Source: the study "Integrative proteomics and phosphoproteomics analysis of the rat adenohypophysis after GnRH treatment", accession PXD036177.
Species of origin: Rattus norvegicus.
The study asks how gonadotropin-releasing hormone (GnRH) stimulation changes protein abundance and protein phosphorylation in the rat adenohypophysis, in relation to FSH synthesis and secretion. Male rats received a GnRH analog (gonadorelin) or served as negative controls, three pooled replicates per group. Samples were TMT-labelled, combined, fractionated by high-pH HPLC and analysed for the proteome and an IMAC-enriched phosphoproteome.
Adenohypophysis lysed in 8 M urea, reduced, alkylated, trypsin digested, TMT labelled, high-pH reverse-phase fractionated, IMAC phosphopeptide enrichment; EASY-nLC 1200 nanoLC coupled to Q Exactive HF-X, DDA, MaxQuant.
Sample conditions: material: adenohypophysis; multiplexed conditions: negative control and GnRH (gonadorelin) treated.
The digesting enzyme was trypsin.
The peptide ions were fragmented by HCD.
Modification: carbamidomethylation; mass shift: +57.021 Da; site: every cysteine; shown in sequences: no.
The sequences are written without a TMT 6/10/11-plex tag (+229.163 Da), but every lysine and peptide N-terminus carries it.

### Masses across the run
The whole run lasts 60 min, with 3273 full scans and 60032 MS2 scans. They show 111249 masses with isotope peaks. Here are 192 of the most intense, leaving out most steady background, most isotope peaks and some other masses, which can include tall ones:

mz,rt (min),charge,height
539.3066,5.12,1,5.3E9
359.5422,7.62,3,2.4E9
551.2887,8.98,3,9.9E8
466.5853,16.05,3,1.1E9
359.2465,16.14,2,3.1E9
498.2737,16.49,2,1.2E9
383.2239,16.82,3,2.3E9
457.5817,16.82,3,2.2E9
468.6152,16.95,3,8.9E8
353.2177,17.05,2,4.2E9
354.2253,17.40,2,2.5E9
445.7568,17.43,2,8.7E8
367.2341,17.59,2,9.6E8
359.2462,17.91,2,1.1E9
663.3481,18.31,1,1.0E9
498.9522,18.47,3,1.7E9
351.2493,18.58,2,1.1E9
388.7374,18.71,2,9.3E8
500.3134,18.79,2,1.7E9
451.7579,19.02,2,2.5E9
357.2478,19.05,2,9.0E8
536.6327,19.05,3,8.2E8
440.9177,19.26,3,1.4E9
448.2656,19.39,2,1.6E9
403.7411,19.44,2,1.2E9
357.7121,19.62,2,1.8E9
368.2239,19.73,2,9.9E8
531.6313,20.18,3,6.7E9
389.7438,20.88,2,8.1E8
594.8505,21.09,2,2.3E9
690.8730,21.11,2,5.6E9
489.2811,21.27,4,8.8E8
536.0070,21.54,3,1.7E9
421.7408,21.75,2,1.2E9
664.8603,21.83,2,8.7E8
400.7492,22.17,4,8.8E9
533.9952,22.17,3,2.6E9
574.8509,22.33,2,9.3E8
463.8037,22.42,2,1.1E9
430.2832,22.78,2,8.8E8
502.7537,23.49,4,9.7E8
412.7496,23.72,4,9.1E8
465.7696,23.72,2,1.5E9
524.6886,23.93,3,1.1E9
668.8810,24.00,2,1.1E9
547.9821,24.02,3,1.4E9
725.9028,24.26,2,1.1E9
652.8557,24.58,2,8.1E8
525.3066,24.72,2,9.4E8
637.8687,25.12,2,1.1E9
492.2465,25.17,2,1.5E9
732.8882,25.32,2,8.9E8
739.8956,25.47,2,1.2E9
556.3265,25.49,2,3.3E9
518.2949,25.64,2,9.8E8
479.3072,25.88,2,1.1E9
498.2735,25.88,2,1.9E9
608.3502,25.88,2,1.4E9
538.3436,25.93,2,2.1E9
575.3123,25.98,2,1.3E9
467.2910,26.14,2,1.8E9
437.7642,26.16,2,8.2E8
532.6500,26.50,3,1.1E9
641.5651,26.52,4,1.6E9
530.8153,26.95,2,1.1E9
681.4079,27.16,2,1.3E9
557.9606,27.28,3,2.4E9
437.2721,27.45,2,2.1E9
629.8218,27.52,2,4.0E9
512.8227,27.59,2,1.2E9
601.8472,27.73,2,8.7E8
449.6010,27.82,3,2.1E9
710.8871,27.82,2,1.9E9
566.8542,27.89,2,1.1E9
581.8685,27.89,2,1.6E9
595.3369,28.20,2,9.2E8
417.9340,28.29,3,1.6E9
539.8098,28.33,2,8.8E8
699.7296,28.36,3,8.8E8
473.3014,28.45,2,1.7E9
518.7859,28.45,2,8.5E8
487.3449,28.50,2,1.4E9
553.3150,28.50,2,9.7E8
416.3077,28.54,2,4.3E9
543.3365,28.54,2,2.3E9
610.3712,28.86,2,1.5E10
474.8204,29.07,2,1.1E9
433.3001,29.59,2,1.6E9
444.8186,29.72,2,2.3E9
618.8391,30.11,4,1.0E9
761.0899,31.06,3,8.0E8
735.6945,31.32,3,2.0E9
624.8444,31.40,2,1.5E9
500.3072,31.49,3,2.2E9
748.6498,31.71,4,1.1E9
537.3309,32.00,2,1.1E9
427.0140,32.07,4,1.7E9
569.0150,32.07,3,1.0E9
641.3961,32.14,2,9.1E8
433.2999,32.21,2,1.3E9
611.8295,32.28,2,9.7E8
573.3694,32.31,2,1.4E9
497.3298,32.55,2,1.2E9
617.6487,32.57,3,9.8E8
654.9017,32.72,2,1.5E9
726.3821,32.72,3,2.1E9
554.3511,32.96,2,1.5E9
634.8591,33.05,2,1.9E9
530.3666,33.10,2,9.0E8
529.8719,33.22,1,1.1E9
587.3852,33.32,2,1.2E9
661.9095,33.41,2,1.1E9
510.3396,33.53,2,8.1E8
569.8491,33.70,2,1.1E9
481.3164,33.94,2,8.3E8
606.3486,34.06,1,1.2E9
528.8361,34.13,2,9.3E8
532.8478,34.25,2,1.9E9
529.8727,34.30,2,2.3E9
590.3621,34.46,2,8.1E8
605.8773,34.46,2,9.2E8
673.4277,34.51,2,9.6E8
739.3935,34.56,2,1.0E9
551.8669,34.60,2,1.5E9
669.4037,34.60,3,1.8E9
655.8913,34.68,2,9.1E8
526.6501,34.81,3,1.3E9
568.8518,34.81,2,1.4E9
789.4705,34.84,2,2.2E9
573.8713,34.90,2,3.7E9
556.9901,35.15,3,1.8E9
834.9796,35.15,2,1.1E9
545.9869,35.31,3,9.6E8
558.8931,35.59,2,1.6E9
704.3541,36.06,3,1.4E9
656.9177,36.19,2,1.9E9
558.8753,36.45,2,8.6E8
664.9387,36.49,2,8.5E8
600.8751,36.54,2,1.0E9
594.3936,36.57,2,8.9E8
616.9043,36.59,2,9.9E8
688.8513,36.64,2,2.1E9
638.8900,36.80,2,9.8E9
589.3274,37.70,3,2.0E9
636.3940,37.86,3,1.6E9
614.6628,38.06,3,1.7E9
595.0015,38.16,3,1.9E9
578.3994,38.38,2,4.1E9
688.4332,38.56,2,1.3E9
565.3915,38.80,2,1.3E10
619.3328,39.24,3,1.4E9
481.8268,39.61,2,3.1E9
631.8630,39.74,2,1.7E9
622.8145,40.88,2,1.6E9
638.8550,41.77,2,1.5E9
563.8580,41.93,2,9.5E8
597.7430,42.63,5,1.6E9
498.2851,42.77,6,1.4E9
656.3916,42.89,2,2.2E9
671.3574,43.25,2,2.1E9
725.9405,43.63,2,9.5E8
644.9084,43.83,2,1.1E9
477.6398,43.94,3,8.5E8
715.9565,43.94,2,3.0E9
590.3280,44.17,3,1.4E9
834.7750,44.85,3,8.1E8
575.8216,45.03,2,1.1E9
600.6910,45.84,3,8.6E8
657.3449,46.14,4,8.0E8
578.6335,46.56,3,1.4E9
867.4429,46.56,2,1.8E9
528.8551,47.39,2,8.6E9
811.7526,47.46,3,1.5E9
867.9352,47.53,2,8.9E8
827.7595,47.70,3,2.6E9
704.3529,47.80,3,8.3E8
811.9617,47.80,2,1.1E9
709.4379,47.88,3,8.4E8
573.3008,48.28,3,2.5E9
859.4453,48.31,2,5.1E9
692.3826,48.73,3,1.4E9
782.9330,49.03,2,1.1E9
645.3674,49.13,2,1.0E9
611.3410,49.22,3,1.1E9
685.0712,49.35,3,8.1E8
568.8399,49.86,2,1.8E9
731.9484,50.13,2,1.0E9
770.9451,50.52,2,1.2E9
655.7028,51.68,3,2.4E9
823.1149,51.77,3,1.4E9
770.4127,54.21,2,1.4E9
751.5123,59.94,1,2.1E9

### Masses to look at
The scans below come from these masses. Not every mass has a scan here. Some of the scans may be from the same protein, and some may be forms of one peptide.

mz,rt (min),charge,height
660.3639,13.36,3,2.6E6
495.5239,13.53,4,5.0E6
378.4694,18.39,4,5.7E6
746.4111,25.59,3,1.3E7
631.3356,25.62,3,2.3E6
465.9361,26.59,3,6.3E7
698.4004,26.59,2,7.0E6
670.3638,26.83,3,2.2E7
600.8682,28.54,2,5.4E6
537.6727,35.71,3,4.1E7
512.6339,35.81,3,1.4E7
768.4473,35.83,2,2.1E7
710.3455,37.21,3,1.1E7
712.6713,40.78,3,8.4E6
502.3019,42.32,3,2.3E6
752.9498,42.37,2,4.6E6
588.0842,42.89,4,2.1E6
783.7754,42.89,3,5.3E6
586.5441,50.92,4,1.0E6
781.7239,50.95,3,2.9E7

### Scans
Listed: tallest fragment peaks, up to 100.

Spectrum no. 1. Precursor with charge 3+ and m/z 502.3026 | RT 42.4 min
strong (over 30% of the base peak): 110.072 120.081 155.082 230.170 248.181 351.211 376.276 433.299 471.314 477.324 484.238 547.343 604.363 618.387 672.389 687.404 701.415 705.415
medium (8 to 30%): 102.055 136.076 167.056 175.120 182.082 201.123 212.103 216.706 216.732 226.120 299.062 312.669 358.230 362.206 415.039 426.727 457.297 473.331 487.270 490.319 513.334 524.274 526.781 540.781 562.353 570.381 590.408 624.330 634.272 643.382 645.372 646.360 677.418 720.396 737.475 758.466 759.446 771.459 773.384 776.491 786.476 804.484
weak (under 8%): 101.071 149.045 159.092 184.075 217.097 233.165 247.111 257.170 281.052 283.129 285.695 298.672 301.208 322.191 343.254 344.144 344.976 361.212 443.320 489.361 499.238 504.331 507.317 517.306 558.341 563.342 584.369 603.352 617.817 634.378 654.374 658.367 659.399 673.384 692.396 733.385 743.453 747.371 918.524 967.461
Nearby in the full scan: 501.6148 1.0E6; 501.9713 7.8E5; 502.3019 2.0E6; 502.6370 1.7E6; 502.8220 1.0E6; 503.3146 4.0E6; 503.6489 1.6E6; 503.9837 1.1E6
What it could be:
  GALFSVPGGGGK	99%
From: Ubiquitin carboxyl-terminal hydrolase (Usp13, D3ZDI9)
Fragment assignments:
y1+ 376.276
y2+ 433.299
y3+ 490.319
y4+ 547.343
y5+ 604.363
y6+ 701.415
y6++ 351.211
b2+ 358.230
b3+ 471.314
b4+ 618.387
b5+ 705.415
b6+ 804.484
b5-H2O+ 687.404
b6-H2O+ 786.476
a3+ 443.320
a5+ 677.418
a6+ 776.491
int. PGG 212.103
F immonium 120.081
whole tag 230.170

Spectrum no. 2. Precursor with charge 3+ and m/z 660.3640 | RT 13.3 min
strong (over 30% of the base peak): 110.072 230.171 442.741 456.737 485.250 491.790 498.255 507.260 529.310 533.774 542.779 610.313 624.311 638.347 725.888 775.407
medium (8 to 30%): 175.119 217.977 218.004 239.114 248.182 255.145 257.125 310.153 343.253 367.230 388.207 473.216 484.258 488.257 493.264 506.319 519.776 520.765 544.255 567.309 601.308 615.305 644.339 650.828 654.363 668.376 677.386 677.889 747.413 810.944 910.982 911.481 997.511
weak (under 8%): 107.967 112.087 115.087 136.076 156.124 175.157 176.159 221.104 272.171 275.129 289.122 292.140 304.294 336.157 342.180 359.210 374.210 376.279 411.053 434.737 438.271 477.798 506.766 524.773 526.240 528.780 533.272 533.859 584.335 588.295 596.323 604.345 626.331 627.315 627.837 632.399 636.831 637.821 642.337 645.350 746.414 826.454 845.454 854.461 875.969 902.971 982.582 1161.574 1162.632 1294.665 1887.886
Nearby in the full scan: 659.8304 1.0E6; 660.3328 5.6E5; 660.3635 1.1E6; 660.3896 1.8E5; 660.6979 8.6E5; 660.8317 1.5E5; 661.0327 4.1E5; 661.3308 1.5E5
What it could be:
  EEHKPQQN[Deamidated]GISPR	99%
From: Ubiquitin carboxyl-terminal hydrolase (Usp13, D3ZDI9)
Fragment assignments:
y1+ 175.119
y2+ 272.171
y5+ 529.310
y6+ 644.339
y9+ 997.511
y10++ 677.889
y11++ 746.414
b1+ 359.210
b2+ 488.257
b4+ 982.582
b4++ 491.790
b6++ 604.345
b7++ 668.376
b8++ 725.888
b10++ 810.944
b11++ 854.461
b12++ 902.971
y2-NH3+ 255.145
y3-NH3+ 342.180
y6-H2O+ 626.331
y6-NH3+ 627.315
b11-H2O++ 845.454
precursor-H2O+++ 654.363
H immonium 110.072
R-NH3 immonium 112.087
whole tag 230.171

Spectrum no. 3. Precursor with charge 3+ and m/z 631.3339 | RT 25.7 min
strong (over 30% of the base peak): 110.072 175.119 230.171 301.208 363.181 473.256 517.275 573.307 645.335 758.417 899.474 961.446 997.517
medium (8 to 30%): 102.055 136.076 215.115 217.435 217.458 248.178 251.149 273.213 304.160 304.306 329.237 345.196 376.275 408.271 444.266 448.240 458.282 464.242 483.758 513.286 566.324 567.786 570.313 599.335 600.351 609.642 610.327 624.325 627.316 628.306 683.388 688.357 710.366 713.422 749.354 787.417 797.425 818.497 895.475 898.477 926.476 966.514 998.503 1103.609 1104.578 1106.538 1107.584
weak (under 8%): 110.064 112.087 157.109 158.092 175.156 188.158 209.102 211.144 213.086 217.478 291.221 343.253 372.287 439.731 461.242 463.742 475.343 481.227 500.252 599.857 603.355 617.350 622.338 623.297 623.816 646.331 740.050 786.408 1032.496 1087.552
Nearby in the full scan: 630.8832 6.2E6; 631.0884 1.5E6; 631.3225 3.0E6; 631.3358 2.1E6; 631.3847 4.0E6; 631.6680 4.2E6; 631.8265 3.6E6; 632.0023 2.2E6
What it could be:
  QDPLNEAHLQPTSGR	99%
From: Similar to human chromosome 5 open reading frame 24 (C17h5orf24, M0R469)
Fragment assignments:
y1+ 175.119
y5+ 517.275
y6+ 645.335
y7+ 758.417
y8+ 895.475
y8++ 448.240
y9+ 966.514
y9++ 483.758
y13++ 710.366
b2+ 473.256
b3+ 570.313
b4+ 683.388
b5+ 797.425
b6+ 926.476
b7+ 997.517
b8++ 567.786
b9++ 624.325
b10++ 688.357
b12++ 787.417
y1-H2O+ 157.109
y1-NH3+ 158.092
y2-NH3+ 215.115
y5-NH3+ 500.252
y6-H2O+ 627.316
y6-NH3+ 628.306
y8-NH3++ 439.731
int. AH 209.102
int. PL 211.144
int. DP 213.086
int. HL 251.149
E immonium 102.055
H immonium 110.072
R-NH3 immonium 112.087
whole tag 230.171

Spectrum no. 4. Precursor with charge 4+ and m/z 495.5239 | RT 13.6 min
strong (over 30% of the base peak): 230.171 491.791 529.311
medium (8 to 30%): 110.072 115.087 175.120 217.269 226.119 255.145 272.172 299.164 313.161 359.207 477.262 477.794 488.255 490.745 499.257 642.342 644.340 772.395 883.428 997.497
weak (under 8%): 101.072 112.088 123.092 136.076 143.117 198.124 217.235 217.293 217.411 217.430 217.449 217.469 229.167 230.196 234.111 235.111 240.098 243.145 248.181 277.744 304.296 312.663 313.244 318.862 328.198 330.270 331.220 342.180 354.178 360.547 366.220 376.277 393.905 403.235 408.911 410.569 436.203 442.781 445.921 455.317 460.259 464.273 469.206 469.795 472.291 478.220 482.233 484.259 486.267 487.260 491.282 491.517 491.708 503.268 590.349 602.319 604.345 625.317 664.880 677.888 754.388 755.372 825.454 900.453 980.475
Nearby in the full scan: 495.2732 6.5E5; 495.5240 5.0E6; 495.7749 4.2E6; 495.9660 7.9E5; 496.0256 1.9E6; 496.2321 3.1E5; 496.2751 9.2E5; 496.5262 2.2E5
The same neutral mass as scan 2, in a different charge state and at about the same time. Shared peaks include scan 2's b4++, b6++, y1+, y2+, y5+, y6+, y9+ and y10++.
What it could be:
  EEHKPQQN[Deamidated]GISPR	99%
From: Ubiquitin carboxyl-terminal hydrolase (Usp13, D3ZDI9)
Fragment assignments:
y1+ 175.120
y2+ 272.172
y4+ 472.291
y5+ 529.311
y6+ 644.340
y7+ 772.395
y8+ 900.453
y9+ 997.497
y9++ 499.257
y10++ 677.888
b1+ 359.207
b2+ 488.255
b3+ 625.317
b3++ 313.161
b4++ 491.791
b4+++ 328.198
b5+++ 360.547
b6++ 604.345
b6+++ 403.235
b7+++ 445.921
b8+++ 484.259
b9++ 754.388
b9+++ 503.268
b12+++ 602.319
y2-NH3+ 255.145
y3-NH3+ 342.180
y7-NH3+ 755.372
y8-NH3+ 883.428
y9-NH3+ 980.475
y9-NH3++ 490.745
a1+ 331.220
a2+ 460.259
int. PQ-CO 198.124
int. PQ 226.119
int. PQQ 354.178
int. KP 455.317
int. PQQN[Deamidated] 469.206
Q immonium 101.072
H immonium 110.072
R-NH3 immonium 112.088
whole tag 230.171

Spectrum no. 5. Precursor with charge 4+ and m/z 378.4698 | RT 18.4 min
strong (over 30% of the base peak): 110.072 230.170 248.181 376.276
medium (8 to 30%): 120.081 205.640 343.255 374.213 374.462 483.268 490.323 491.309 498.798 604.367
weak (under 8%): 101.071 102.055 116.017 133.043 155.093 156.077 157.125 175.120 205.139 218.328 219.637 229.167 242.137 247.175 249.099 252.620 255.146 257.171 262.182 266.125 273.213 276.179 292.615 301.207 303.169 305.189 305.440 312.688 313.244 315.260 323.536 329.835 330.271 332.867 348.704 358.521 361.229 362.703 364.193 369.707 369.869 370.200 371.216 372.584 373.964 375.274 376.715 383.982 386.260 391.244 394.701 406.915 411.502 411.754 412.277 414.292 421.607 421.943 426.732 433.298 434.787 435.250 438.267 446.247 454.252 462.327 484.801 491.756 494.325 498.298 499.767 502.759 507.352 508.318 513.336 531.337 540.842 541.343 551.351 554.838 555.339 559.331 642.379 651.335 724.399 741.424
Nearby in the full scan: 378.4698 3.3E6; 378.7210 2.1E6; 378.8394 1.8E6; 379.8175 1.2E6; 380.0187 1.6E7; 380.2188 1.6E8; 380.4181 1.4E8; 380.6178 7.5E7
What it could be:
  LFNHQEHK	99%
From: ADP-ribosylation factor-like protein 5A (Arl5a, P51646)
Fragment assignments:
y1+ 376.276
y2+ 513.336
y2++ 257.171
y3+ 642.379
y5++ 454.252
y5+++ 303.169
b1+ 343.255
b2+ 490.323
b3+ 604.367
b4+ 741.424
b4++ 371.216
b5++ 435.250
b6++ 499.767
y3-H2O++ 312.688
y4-H2O++ 376.715
y6-NH3++ 502.759
b4-NH3+ 724.399
b4-NH3++ 362.703
b5-NH3++ 426.732
a1+ 315.260
a2+ 462.327
precursor-H2O++++ 373.964
precursor-NH3++++ 374.213
int. HQ 266.125
Q immonium 101.071
E immonium 102.055
H immonium 110.072
F immonium 120.081
whole tag 230.170
precursor-NH3++++ isotope 374.462

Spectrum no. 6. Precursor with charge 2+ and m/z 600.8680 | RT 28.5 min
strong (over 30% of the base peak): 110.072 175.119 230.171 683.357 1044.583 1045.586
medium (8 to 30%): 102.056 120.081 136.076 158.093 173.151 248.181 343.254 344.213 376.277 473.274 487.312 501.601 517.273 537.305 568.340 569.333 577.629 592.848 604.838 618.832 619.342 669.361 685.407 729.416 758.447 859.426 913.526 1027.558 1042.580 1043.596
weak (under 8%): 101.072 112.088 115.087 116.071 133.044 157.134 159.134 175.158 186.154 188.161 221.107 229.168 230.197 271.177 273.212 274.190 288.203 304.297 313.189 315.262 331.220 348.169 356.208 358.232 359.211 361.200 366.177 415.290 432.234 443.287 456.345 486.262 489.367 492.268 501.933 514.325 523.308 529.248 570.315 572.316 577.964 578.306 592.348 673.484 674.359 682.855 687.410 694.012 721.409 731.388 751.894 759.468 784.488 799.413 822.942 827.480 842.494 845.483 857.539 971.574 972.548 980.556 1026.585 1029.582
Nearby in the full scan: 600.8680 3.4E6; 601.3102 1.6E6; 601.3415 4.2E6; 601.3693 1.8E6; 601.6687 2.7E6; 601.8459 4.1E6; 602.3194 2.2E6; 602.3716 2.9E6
What it could be:
  NVASQLAIR	98%
From: Large ribosomal subunit protein mL45 (Mrpl45, A0A8I5ZTB9)
Fragment assignments:
y1+ 175.119
y2+ 288.203
y6+ 687.410
y7+ 758.447
b1+ 344.213
b2+ 443.287
b3+ 514.325
b5+ 729.416
b6+ 842.494
b7+ 913.526
y1-NH3+ 158.093
y2-NH3+ 271.177
a2+ 415.290
precursor-NH3++ 592.348
Q immonium 101.072
R-NH3 immonium 112.088
whole tag 230.171
Probable co-eluting peptide: ILNDVQDR [z=2] - y4+ 517.273, b4+ 685.407, y7+ 859.426, b7+ 1027.558

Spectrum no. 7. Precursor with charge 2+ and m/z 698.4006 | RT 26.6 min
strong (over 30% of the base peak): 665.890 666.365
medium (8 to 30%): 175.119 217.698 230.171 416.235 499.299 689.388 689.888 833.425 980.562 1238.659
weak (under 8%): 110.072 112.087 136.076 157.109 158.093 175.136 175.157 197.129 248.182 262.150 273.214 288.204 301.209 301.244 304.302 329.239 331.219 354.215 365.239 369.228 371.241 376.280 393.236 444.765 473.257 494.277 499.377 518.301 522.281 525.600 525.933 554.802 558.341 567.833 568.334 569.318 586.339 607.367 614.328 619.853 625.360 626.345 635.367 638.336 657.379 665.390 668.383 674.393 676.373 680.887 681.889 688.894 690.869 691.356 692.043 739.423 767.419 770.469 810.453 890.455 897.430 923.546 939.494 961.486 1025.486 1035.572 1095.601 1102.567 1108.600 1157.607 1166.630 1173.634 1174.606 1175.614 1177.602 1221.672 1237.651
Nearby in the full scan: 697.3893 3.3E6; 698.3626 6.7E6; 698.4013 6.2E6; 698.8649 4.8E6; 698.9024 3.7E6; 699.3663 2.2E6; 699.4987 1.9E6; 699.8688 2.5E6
What it could be:
  ADGLALGGSHLR	99%
From: Ribonucleoprotein PTB-binding 1 (Raver1, Q5XI28)
Fragment assignments:
y1+ 175.119
y2+ 288.204
y5+ 569.318
y6+ 626.345
y7+ 739.423
y8+ 810.453
y9+ 923.546
y10+ 980.562
y11+ 1095.601
b1+ 301.209
b2+ 416.235
b3+ 473.257
b4+ 586.339
b5+ 657.379
b6+ 770.469
b10+ 1108.600
b10++ 554.802
b11+ 1221.672
y1-H2O+ 157.109
y1-NH3+ 158.093
b4-H2O+ 568.334
a1+ 273.214
precursor-H2O++ 689.388
precursor-NH3++ 689.888
H immonium 110.072
R-NH3 immonium 112.087
whole tag 230.171
Probable co-eluting peptide: YEIM[Oxidation]DGAPVR [z=2] - y3+ 371.241, y5+ 499.299, b2+ 522.281, y6+ 614.328, b5+ 897.430, b7+ 1025.486

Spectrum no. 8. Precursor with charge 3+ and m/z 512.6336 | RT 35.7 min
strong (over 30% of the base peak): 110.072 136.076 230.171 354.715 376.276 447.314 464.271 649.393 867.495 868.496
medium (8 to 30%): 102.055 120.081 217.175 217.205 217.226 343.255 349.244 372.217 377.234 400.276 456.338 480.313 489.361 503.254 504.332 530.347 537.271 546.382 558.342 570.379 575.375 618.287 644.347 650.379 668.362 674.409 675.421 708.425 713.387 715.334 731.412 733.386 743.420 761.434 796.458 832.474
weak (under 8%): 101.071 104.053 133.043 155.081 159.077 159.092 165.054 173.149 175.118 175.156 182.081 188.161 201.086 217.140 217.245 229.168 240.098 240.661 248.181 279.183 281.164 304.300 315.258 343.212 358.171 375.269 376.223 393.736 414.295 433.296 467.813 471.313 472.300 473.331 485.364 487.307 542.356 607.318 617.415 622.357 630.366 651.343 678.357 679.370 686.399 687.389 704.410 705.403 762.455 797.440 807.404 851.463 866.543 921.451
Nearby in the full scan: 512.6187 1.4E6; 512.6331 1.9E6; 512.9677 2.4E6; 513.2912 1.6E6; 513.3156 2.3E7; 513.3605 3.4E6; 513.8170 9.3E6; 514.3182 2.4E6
What it could be:
  SFPLSAEQAK	99%
From: Cadherin-2 (Cdh2, Q9Z1Y3)
Fragment assignments:
y1+ 376.276
y2+ 447.314
y3+ 575.375
y4+ 704.410
b2+ 464.271
b4+ 674.409
b5+ 761.434
b6+ 832.474
y3-NH3+ 558.342
y4-H2O+ 686.399
y4-NH3+ 687.389
b5-H2O+ 743.420
Q immonium 101.071
E immonium 102.055
F immonium 120.081
whole tag 230.171

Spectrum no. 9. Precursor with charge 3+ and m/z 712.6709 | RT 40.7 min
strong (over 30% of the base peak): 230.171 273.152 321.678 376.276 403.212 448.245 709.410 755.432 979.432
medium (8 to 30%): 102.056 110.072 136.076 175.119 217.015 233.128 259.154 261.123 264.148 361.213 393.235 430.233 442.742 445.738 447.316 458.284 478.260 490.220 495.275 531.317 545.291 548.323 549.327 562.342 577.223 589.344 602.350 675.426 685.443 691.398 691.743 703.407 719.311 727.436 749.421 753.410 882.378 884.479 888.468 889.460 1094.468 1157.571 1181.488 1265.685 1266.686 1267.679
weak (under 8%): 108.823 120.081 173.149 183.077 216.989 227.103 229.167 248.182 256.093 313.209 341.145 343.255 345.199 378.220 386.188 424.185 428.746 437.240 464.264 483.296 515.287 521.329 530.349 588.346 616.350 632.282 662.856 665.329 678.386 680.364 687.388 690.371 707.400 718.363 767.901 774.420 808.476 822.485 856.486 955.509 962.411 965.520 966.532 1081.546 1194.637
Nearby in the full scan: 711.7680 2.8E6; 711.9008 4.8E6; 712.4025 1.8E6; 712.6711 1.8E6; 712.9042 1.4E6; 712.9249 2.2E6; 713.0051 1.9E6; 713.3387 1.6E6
What it could be:
  MSPPLEASDPYSNDPMR	99%
From: Sulfite oxidase, mitochondrial (Suox, Q07116)
Fragment assignments:
y1+ 175.119
y3+ 403.212
y5+ 632.282
y6+ 719.311
y7+ 882.378
y8+ 979.432
y8++ 490.220
y9+ 1094.468
y10+ 1181.488
b1+ 361.213
b2+ 448.245
b3+ 545.291
b5+ 755.432
b6+ 884.479
b7+ 955.509
b9+ 1157.571
y3-NH3+ 386.188
y8-NH3+ 962.411
b2-H2O+ 430.233
a5+ 727.436
a6+ 856.486
int. PPLE 437.240
int. PYSND 577.223
E immonium 102.056
Y immonium 136.076
whole tag 230.171

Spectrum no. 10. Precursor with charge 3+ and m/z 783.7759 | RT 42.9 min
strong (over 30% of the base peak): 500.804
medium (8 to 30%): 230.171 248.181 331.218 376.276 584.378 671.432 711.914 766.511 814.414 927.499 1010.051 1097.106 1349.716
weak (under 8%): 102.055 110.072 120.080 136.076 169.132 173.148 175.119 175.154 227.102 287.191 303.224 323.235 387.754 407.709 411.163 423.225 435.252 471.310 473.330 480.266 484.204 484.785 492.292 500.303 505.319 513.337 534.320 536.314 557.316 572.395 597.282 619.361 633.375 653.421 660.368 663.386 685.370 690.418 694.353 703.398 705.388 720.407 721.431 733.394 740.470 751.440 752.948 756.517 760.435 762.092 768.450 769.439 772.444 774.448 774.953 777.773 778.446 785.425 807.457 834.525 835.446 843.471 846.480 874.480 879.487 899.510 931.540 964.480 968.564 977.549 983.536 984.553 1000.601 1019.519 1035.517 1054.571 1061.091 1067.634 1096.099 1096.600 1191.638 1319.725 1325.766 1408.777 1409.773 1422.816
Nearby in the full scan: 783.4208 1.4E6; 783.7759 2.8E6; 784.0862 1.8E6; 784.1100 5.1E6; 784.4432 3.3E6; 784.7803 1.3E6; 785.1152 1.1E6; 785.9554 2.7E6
What it could be:
  TPEQELPPLDPEEIRK	99%
From: Ribonucleoprotein PTB-binding 1 (Raver1, Q5XI28)
Fragment assignments:
y1+ 376.276
y3++ 323.235
y4++ 387.754
y6+ 1000.601
y6++ 500.804
y9+ 1325.766
y9++ 663.386
y10+ 1422.816
y10++ 711.914
y11++ 768.450
y15++ 1010.051
b1+ 331.218
b3+ 557.316
b4+ 685.370
b5+ 814.414
b6+ 927.499
b10+ 1349.716
y6-NH3++ 492.292
y10-NH3++ 703.398
a1+ 303.224
a6+ 899.510
precursor-H2O+++ 777.773
int. PE 227.102
int. PPLD 423.225
int. PEQE 484.204
E immonium 102.055
whole tag 230.171

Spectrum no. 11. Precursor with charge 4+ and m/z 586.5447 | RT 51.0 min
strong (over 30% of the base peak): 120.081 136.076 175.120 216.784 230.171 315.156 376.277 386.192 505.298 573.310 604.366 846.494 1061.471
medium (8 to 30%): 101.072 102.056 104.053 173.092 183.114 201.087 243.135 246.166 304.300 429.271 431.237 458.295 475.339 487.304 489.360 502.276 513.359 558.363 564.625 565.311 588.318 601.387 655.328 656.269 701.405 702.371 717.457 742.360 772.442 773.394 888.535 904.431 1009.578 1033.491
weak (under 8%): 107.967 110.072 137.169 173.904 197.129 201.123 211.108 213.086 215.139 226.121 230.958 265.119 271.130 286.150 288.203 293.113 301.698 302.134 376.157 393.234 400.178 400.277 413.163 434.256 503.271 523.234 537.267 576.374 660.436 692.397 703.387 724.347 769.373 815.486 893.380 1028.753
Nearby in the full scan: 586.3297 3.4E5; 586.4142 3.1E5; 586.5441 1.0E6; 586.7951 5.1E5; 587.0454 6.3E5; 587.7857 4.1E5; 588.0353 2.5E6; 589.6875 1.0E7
What it could be:
  GFAVLEYETAEMAEAAQQR	99%
From: Ribonucleoprotein PTB-binding 1 (Raver1, Q5XI28)
Fragment assignments:
y1+ 175.120
y3+ 431.237
y4+ 502.276
y5+ 573.310
y7+ 773.394
y8+ 904.431
b2+ 434.256
b3+ 505.298
b4+ 604.366
b5+ 717.457
b6+ 846.494
y2-NH3+ 286.150
a4+ 576.374
int. ETA 302.134
Q immonium 101.072
E immonium 102.056
M immonium 104.053
F immonium 120.081
Y immonium 136.076
whole tag 230.171

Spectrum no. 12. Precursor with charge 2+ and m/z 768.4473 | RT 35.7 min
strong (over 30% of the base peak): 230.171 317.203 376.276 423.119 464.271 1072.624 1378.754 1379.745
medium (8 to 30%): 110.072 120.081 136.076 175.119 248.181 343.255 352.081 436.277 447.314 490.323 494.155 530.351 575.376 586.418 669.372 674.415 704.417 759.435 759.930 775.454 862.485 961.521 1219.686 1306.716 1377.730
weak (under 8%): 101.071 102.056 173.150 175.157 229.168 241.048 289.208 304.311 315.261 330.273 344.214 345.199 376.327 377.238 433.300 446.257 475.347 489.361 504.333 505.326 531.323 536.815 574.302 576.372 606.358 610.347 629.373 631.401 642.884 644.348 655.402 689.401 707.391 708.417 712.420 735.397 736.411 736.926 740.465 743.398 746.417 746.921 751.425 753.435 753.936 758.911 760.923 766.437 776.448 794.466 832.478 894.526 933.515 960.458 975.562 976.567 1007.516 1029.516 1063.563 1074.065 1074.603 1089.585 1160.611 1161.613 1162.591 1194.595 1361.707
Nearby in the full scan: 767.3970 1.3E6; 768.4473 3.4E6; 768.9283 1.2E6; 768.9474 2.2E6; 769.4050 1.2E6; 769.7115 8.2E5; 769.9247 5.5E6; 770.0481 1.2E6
The same neutral mass as scan 8, at another charge and at about the same time. Shared peaks include that scan's b2+, b4+, b6+, y1+, y2+, y3+ and y4+.
What it could be:
  SFPLSAEQAK	99%
From: Cadherin-2 (Cdh2, Q9Z1Y3)
Fragment assignments:
y1+ 376.276
y2+ 447.314
y3+ 575.376
y4+ 704.417
y5+ 775.454
y6+ 862.485
y7+ 975.562
y8+ 1072.624
y8++ 536.815
y9+ 1219.686
y9++ 610.347
b1+ 317.203
b2+ 464.271
b4+ 674.415
b6+ 832.478
b7+ 961.521
b8+ 1089.585
b9+ 1160.611
b2-H2O+ 446.257
a1+ 289.208
a2+ 436.277
precursor-H2O++ 759.435
precursor-NH3++ 759.930
Q immonium 101.071
E immonium 102.056
F immonium 120.081
whole tag 230.171
y7+ isotope 976.567
b9+ isotope 1161.613

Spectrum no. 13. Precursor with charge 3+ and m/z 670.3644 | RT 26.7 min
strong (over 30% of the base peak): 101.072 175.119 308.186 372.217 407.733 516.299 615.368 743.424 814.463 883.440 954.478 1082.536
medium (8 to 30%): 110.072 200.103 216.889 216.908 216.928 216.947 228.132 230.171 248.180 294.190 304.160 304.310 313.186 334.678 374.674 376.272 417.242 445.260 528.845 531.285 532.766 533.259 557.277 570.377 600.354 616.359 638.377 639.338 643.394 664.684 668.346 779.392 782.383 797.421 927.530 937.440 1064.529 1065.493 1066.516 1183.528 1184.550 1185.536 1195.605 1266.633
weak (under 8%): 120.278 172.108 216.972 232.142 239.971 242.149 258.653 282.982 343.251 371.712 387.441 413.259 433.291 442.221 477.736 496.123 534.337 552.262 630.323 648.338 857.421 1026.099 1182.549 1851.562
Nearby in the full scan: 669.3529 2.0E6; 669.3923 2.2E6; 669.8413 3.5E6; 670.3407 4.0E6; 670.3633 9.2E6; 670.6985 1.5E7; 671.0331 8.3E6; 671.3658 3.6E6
What it could be:
  SQAVQALQATNHNLER	99%
From: Ubiquitin carboxyl-terminal hydrolase (Usp13, D3ZDI9)
Fragment assignments:
y1+ 175.119
y2+ 304.160
y3+ 417.242
y4+ 531.285
y5+ 668.346
y5++ 334.678
y6+ 782.383
y7+ 883.440
y7++ 442.221
y8+ 954.478
y8++ 477.736
y9+ 1082.536
y10+ 1195.605
y11+ 1266.633
b2+ 445.260
b3+ 516.299
b4+ 615.368
b5+ 743.424
b6+ 814.463
b7+ 927.530
y8-NH3+ 937.440
y9-H2O+ 1064.529
y9-NH3+ 1065.493
y9-H2O++ 532.766
y9-NH3++ 533.259
b6-NH3+ 797.421
precursor-NH3+++ 664.684
int. QA-CO 172.108
int. QA 200.103
int. VQ 228.132
int. LQ 242.149
int. QAL 313.186
Q immonium 101.072
H immonium 110.072
whole tag 230.171

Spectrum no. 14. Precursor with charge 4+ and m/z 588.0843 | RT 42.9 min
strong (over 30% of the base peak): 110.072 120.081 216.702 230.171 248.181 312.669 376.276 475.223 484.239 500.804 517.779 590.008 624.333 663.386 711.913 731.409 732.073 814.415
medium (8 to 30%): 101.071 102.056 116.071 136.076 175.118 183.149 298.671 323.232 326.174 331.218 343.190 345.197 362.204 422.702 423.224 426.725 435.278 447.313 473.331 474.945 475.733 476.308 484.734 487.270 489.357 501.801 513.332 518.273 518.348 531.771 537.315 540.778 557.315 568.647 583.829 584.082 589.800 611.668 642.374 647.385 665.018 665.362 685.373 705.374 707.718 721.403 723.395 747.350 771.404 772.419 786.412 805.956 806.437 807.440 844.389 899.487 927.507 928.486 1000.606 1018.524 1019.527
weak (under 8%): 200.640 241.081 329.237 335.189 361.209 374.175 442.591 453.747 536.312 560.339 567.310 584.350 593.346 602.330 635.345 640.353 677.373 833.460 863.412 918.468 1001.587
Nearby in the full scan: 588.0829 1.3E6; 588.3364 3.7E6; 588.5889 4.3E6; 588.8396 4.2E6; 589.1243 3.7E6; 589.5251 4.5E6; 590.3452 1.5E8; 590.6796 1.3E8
The same neutral mass as scan 10, at another charge and at about the same time. Shared peaks include scan 10's b5+, b6+, y1+, y3++, y6+, y6++, y9++ and y10++.
What it could be:
  TPEQELPPLDPEEIRK	99%
From: Ribonucleoprotein PTB-binding 1 (Raver1, Q5XI28)
Fragment assignments:
y1+ 376.276
y3++ 323.232
y6+ 1000.606
y6++ 500.804
y9++ 663.386
y9+++ 442.591
y10++ 711.913
y10+++ 474.945
b1+ 331.218
b3+ 557.315
b4+ 685.373
b5+ 814.415
b6+ 927.507
precursor-NH3++++ 583.829
int. PLD 326.174
int. PPLD 423.224
Q immonium 101.071
E immonium 102.056
whole tag 230.171
precursor-NH3++++ isotope 584.082

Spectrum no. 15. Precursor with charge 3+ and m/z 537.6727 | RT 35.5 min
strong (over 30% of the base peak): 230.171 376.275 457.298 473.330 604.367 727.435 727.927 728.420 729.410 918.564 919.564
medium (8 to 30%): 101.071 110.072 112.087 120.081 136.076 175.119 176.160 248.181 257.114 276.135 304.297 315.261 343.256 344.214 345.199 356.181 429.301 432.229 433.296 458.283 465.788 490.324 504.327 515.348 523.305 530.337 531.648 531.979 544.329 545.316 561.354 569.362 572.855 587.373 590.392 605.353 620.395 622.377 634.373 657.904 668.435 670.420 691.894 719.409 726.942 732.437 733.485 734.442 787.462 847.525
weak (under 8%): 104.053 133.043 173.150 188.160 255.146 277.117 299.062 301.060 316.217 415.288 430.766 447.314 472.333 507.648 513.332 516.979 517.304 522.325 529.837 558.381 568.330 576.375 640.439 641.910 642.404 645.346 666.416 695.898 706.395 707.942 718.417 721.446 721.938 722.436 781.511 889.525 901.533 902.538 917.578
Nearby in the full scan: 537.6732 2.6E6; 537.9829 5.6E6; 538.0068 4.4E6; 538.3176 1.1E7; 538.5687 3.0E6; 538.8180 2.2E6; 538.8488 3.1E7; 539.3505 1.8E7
What it could be: unassigned

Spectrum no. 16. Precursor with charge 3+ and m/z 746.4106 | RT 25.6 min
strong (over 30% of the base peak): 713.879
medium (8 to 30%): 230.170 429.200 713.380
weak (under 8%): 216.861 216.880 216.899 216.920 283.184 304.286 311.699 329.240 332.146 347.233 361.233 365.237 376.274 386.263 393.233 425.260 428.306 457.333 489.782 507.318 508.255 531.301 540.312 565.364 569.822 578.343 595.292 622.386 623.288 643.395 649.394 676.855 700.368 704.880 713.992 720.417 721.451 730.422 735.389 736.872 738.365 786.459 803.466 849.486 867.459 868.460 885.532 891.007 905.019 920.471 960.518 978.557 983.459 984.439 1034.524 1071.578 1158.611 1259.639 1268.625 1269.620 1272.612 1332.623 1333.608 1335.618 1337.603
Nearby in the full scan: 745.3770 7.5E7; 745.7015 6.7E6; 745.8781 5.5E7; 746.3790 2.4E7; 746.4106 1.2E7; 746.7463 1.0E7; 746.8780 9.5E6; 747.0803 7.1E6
What it could be:
  VVHGVQETSGEVKPPSE	99%
From: Similar to human chromosome 5 open reading frame 24 (C17h5orf24, M0R469)
Fragment assignments:
y3+ 332.146
y4+ 429.200
y5+ 786.459
y6+ 885.532
y8+ 1071.578
y9+ 1158.611
b1+ 329.240
b2+ 428.306
b3+ 565.364
b3++ 283.184
b4+ 622.386
b4++ 311.699
b5+ 721.451
b5++ 361.233
b6++ 425.260
b7+ 978.557
b7++ 489.782
b8++ 540.312
b11++ 676.855
b13++ 905.019
b8-H2O++ 531.301
int. GEVK 643.395
whole tag 230.170

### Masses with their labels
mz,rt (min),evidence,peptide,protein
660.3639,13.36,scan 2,EEHKPQQN[Deamidated]GISPR,Usp13
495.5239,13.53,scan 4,EEHKPQQN[Deamidated]GISPR,Usp13
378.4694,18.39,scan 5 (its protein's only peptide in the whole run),LFNHQEHK,Arl5a (rests on one peptide)
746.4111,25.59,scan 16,VVHGVQETSGEVKPPSE,C17h5orf24
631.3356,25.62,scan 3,QDPLNEAHLQPTSGR,C17h5orf24
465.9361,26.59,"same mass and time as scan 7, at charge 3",ADGLALGGSHLR,Raver1
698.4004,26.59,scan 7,ADGLALGGSHLR,Raver1
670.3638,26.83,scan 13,SQAVQALQATNHNLER,Usp13
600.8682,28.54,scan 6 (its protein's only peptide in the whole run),NVASQLAIR,Mrpl45 (rests on one peptide)
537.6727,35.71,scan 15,unassigned,-
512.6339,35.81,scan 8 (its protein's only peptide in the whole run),SFPLSAEQAK,Cdh2 (rests on one peptide)
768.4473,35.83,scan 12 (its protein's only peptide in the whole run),SFPLSAEQAK,Cdh2 (rests on one peptide)
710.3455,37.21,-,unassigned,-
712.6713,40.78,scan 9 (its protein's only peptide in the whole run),MSPPLEASDPYSNDPMR,Suox (rests on one peptide)
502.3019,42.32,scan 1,GALFSVPGGGGK,Usp13
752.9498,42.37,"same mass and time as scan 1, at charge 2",GALFSVPGGGGK,Usp13
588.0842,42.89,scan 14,TPEQELPPLDPEEIRK,Raver1
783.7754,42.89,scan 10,TPEQELPPLDPEEIRK,Raver1
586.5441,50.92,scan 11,GFAVLEYETAEMAEAAQQR,Raver1
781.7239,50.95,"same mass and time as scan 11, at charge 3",GFAVLEYETAEMAEAAQQR,Raver1

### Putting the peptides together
- Scans 1, 2, 4 and 13: 3 peptides of Ubiquitin carboxyl-terminal hydrolase (Usp13, D3ZDI9). These scans cover residues 5-16, 413-425 and 739-754 of its 858 residues.
- Scans 3 and 16: 2 peptides of Similar to human chromosome 5 open reading frame 24 (C17h5orf24, M0R469). These scans cover residues 57-71 and 173-189 of its 189 residues.
- Scans 7, 10, 11 and 14: 3 peptides of Ribonucleoprotein PTB-binding 1 (Raver1, Q5XI28). These scans cover residues 31-46 and 263-293 of its 748 residues.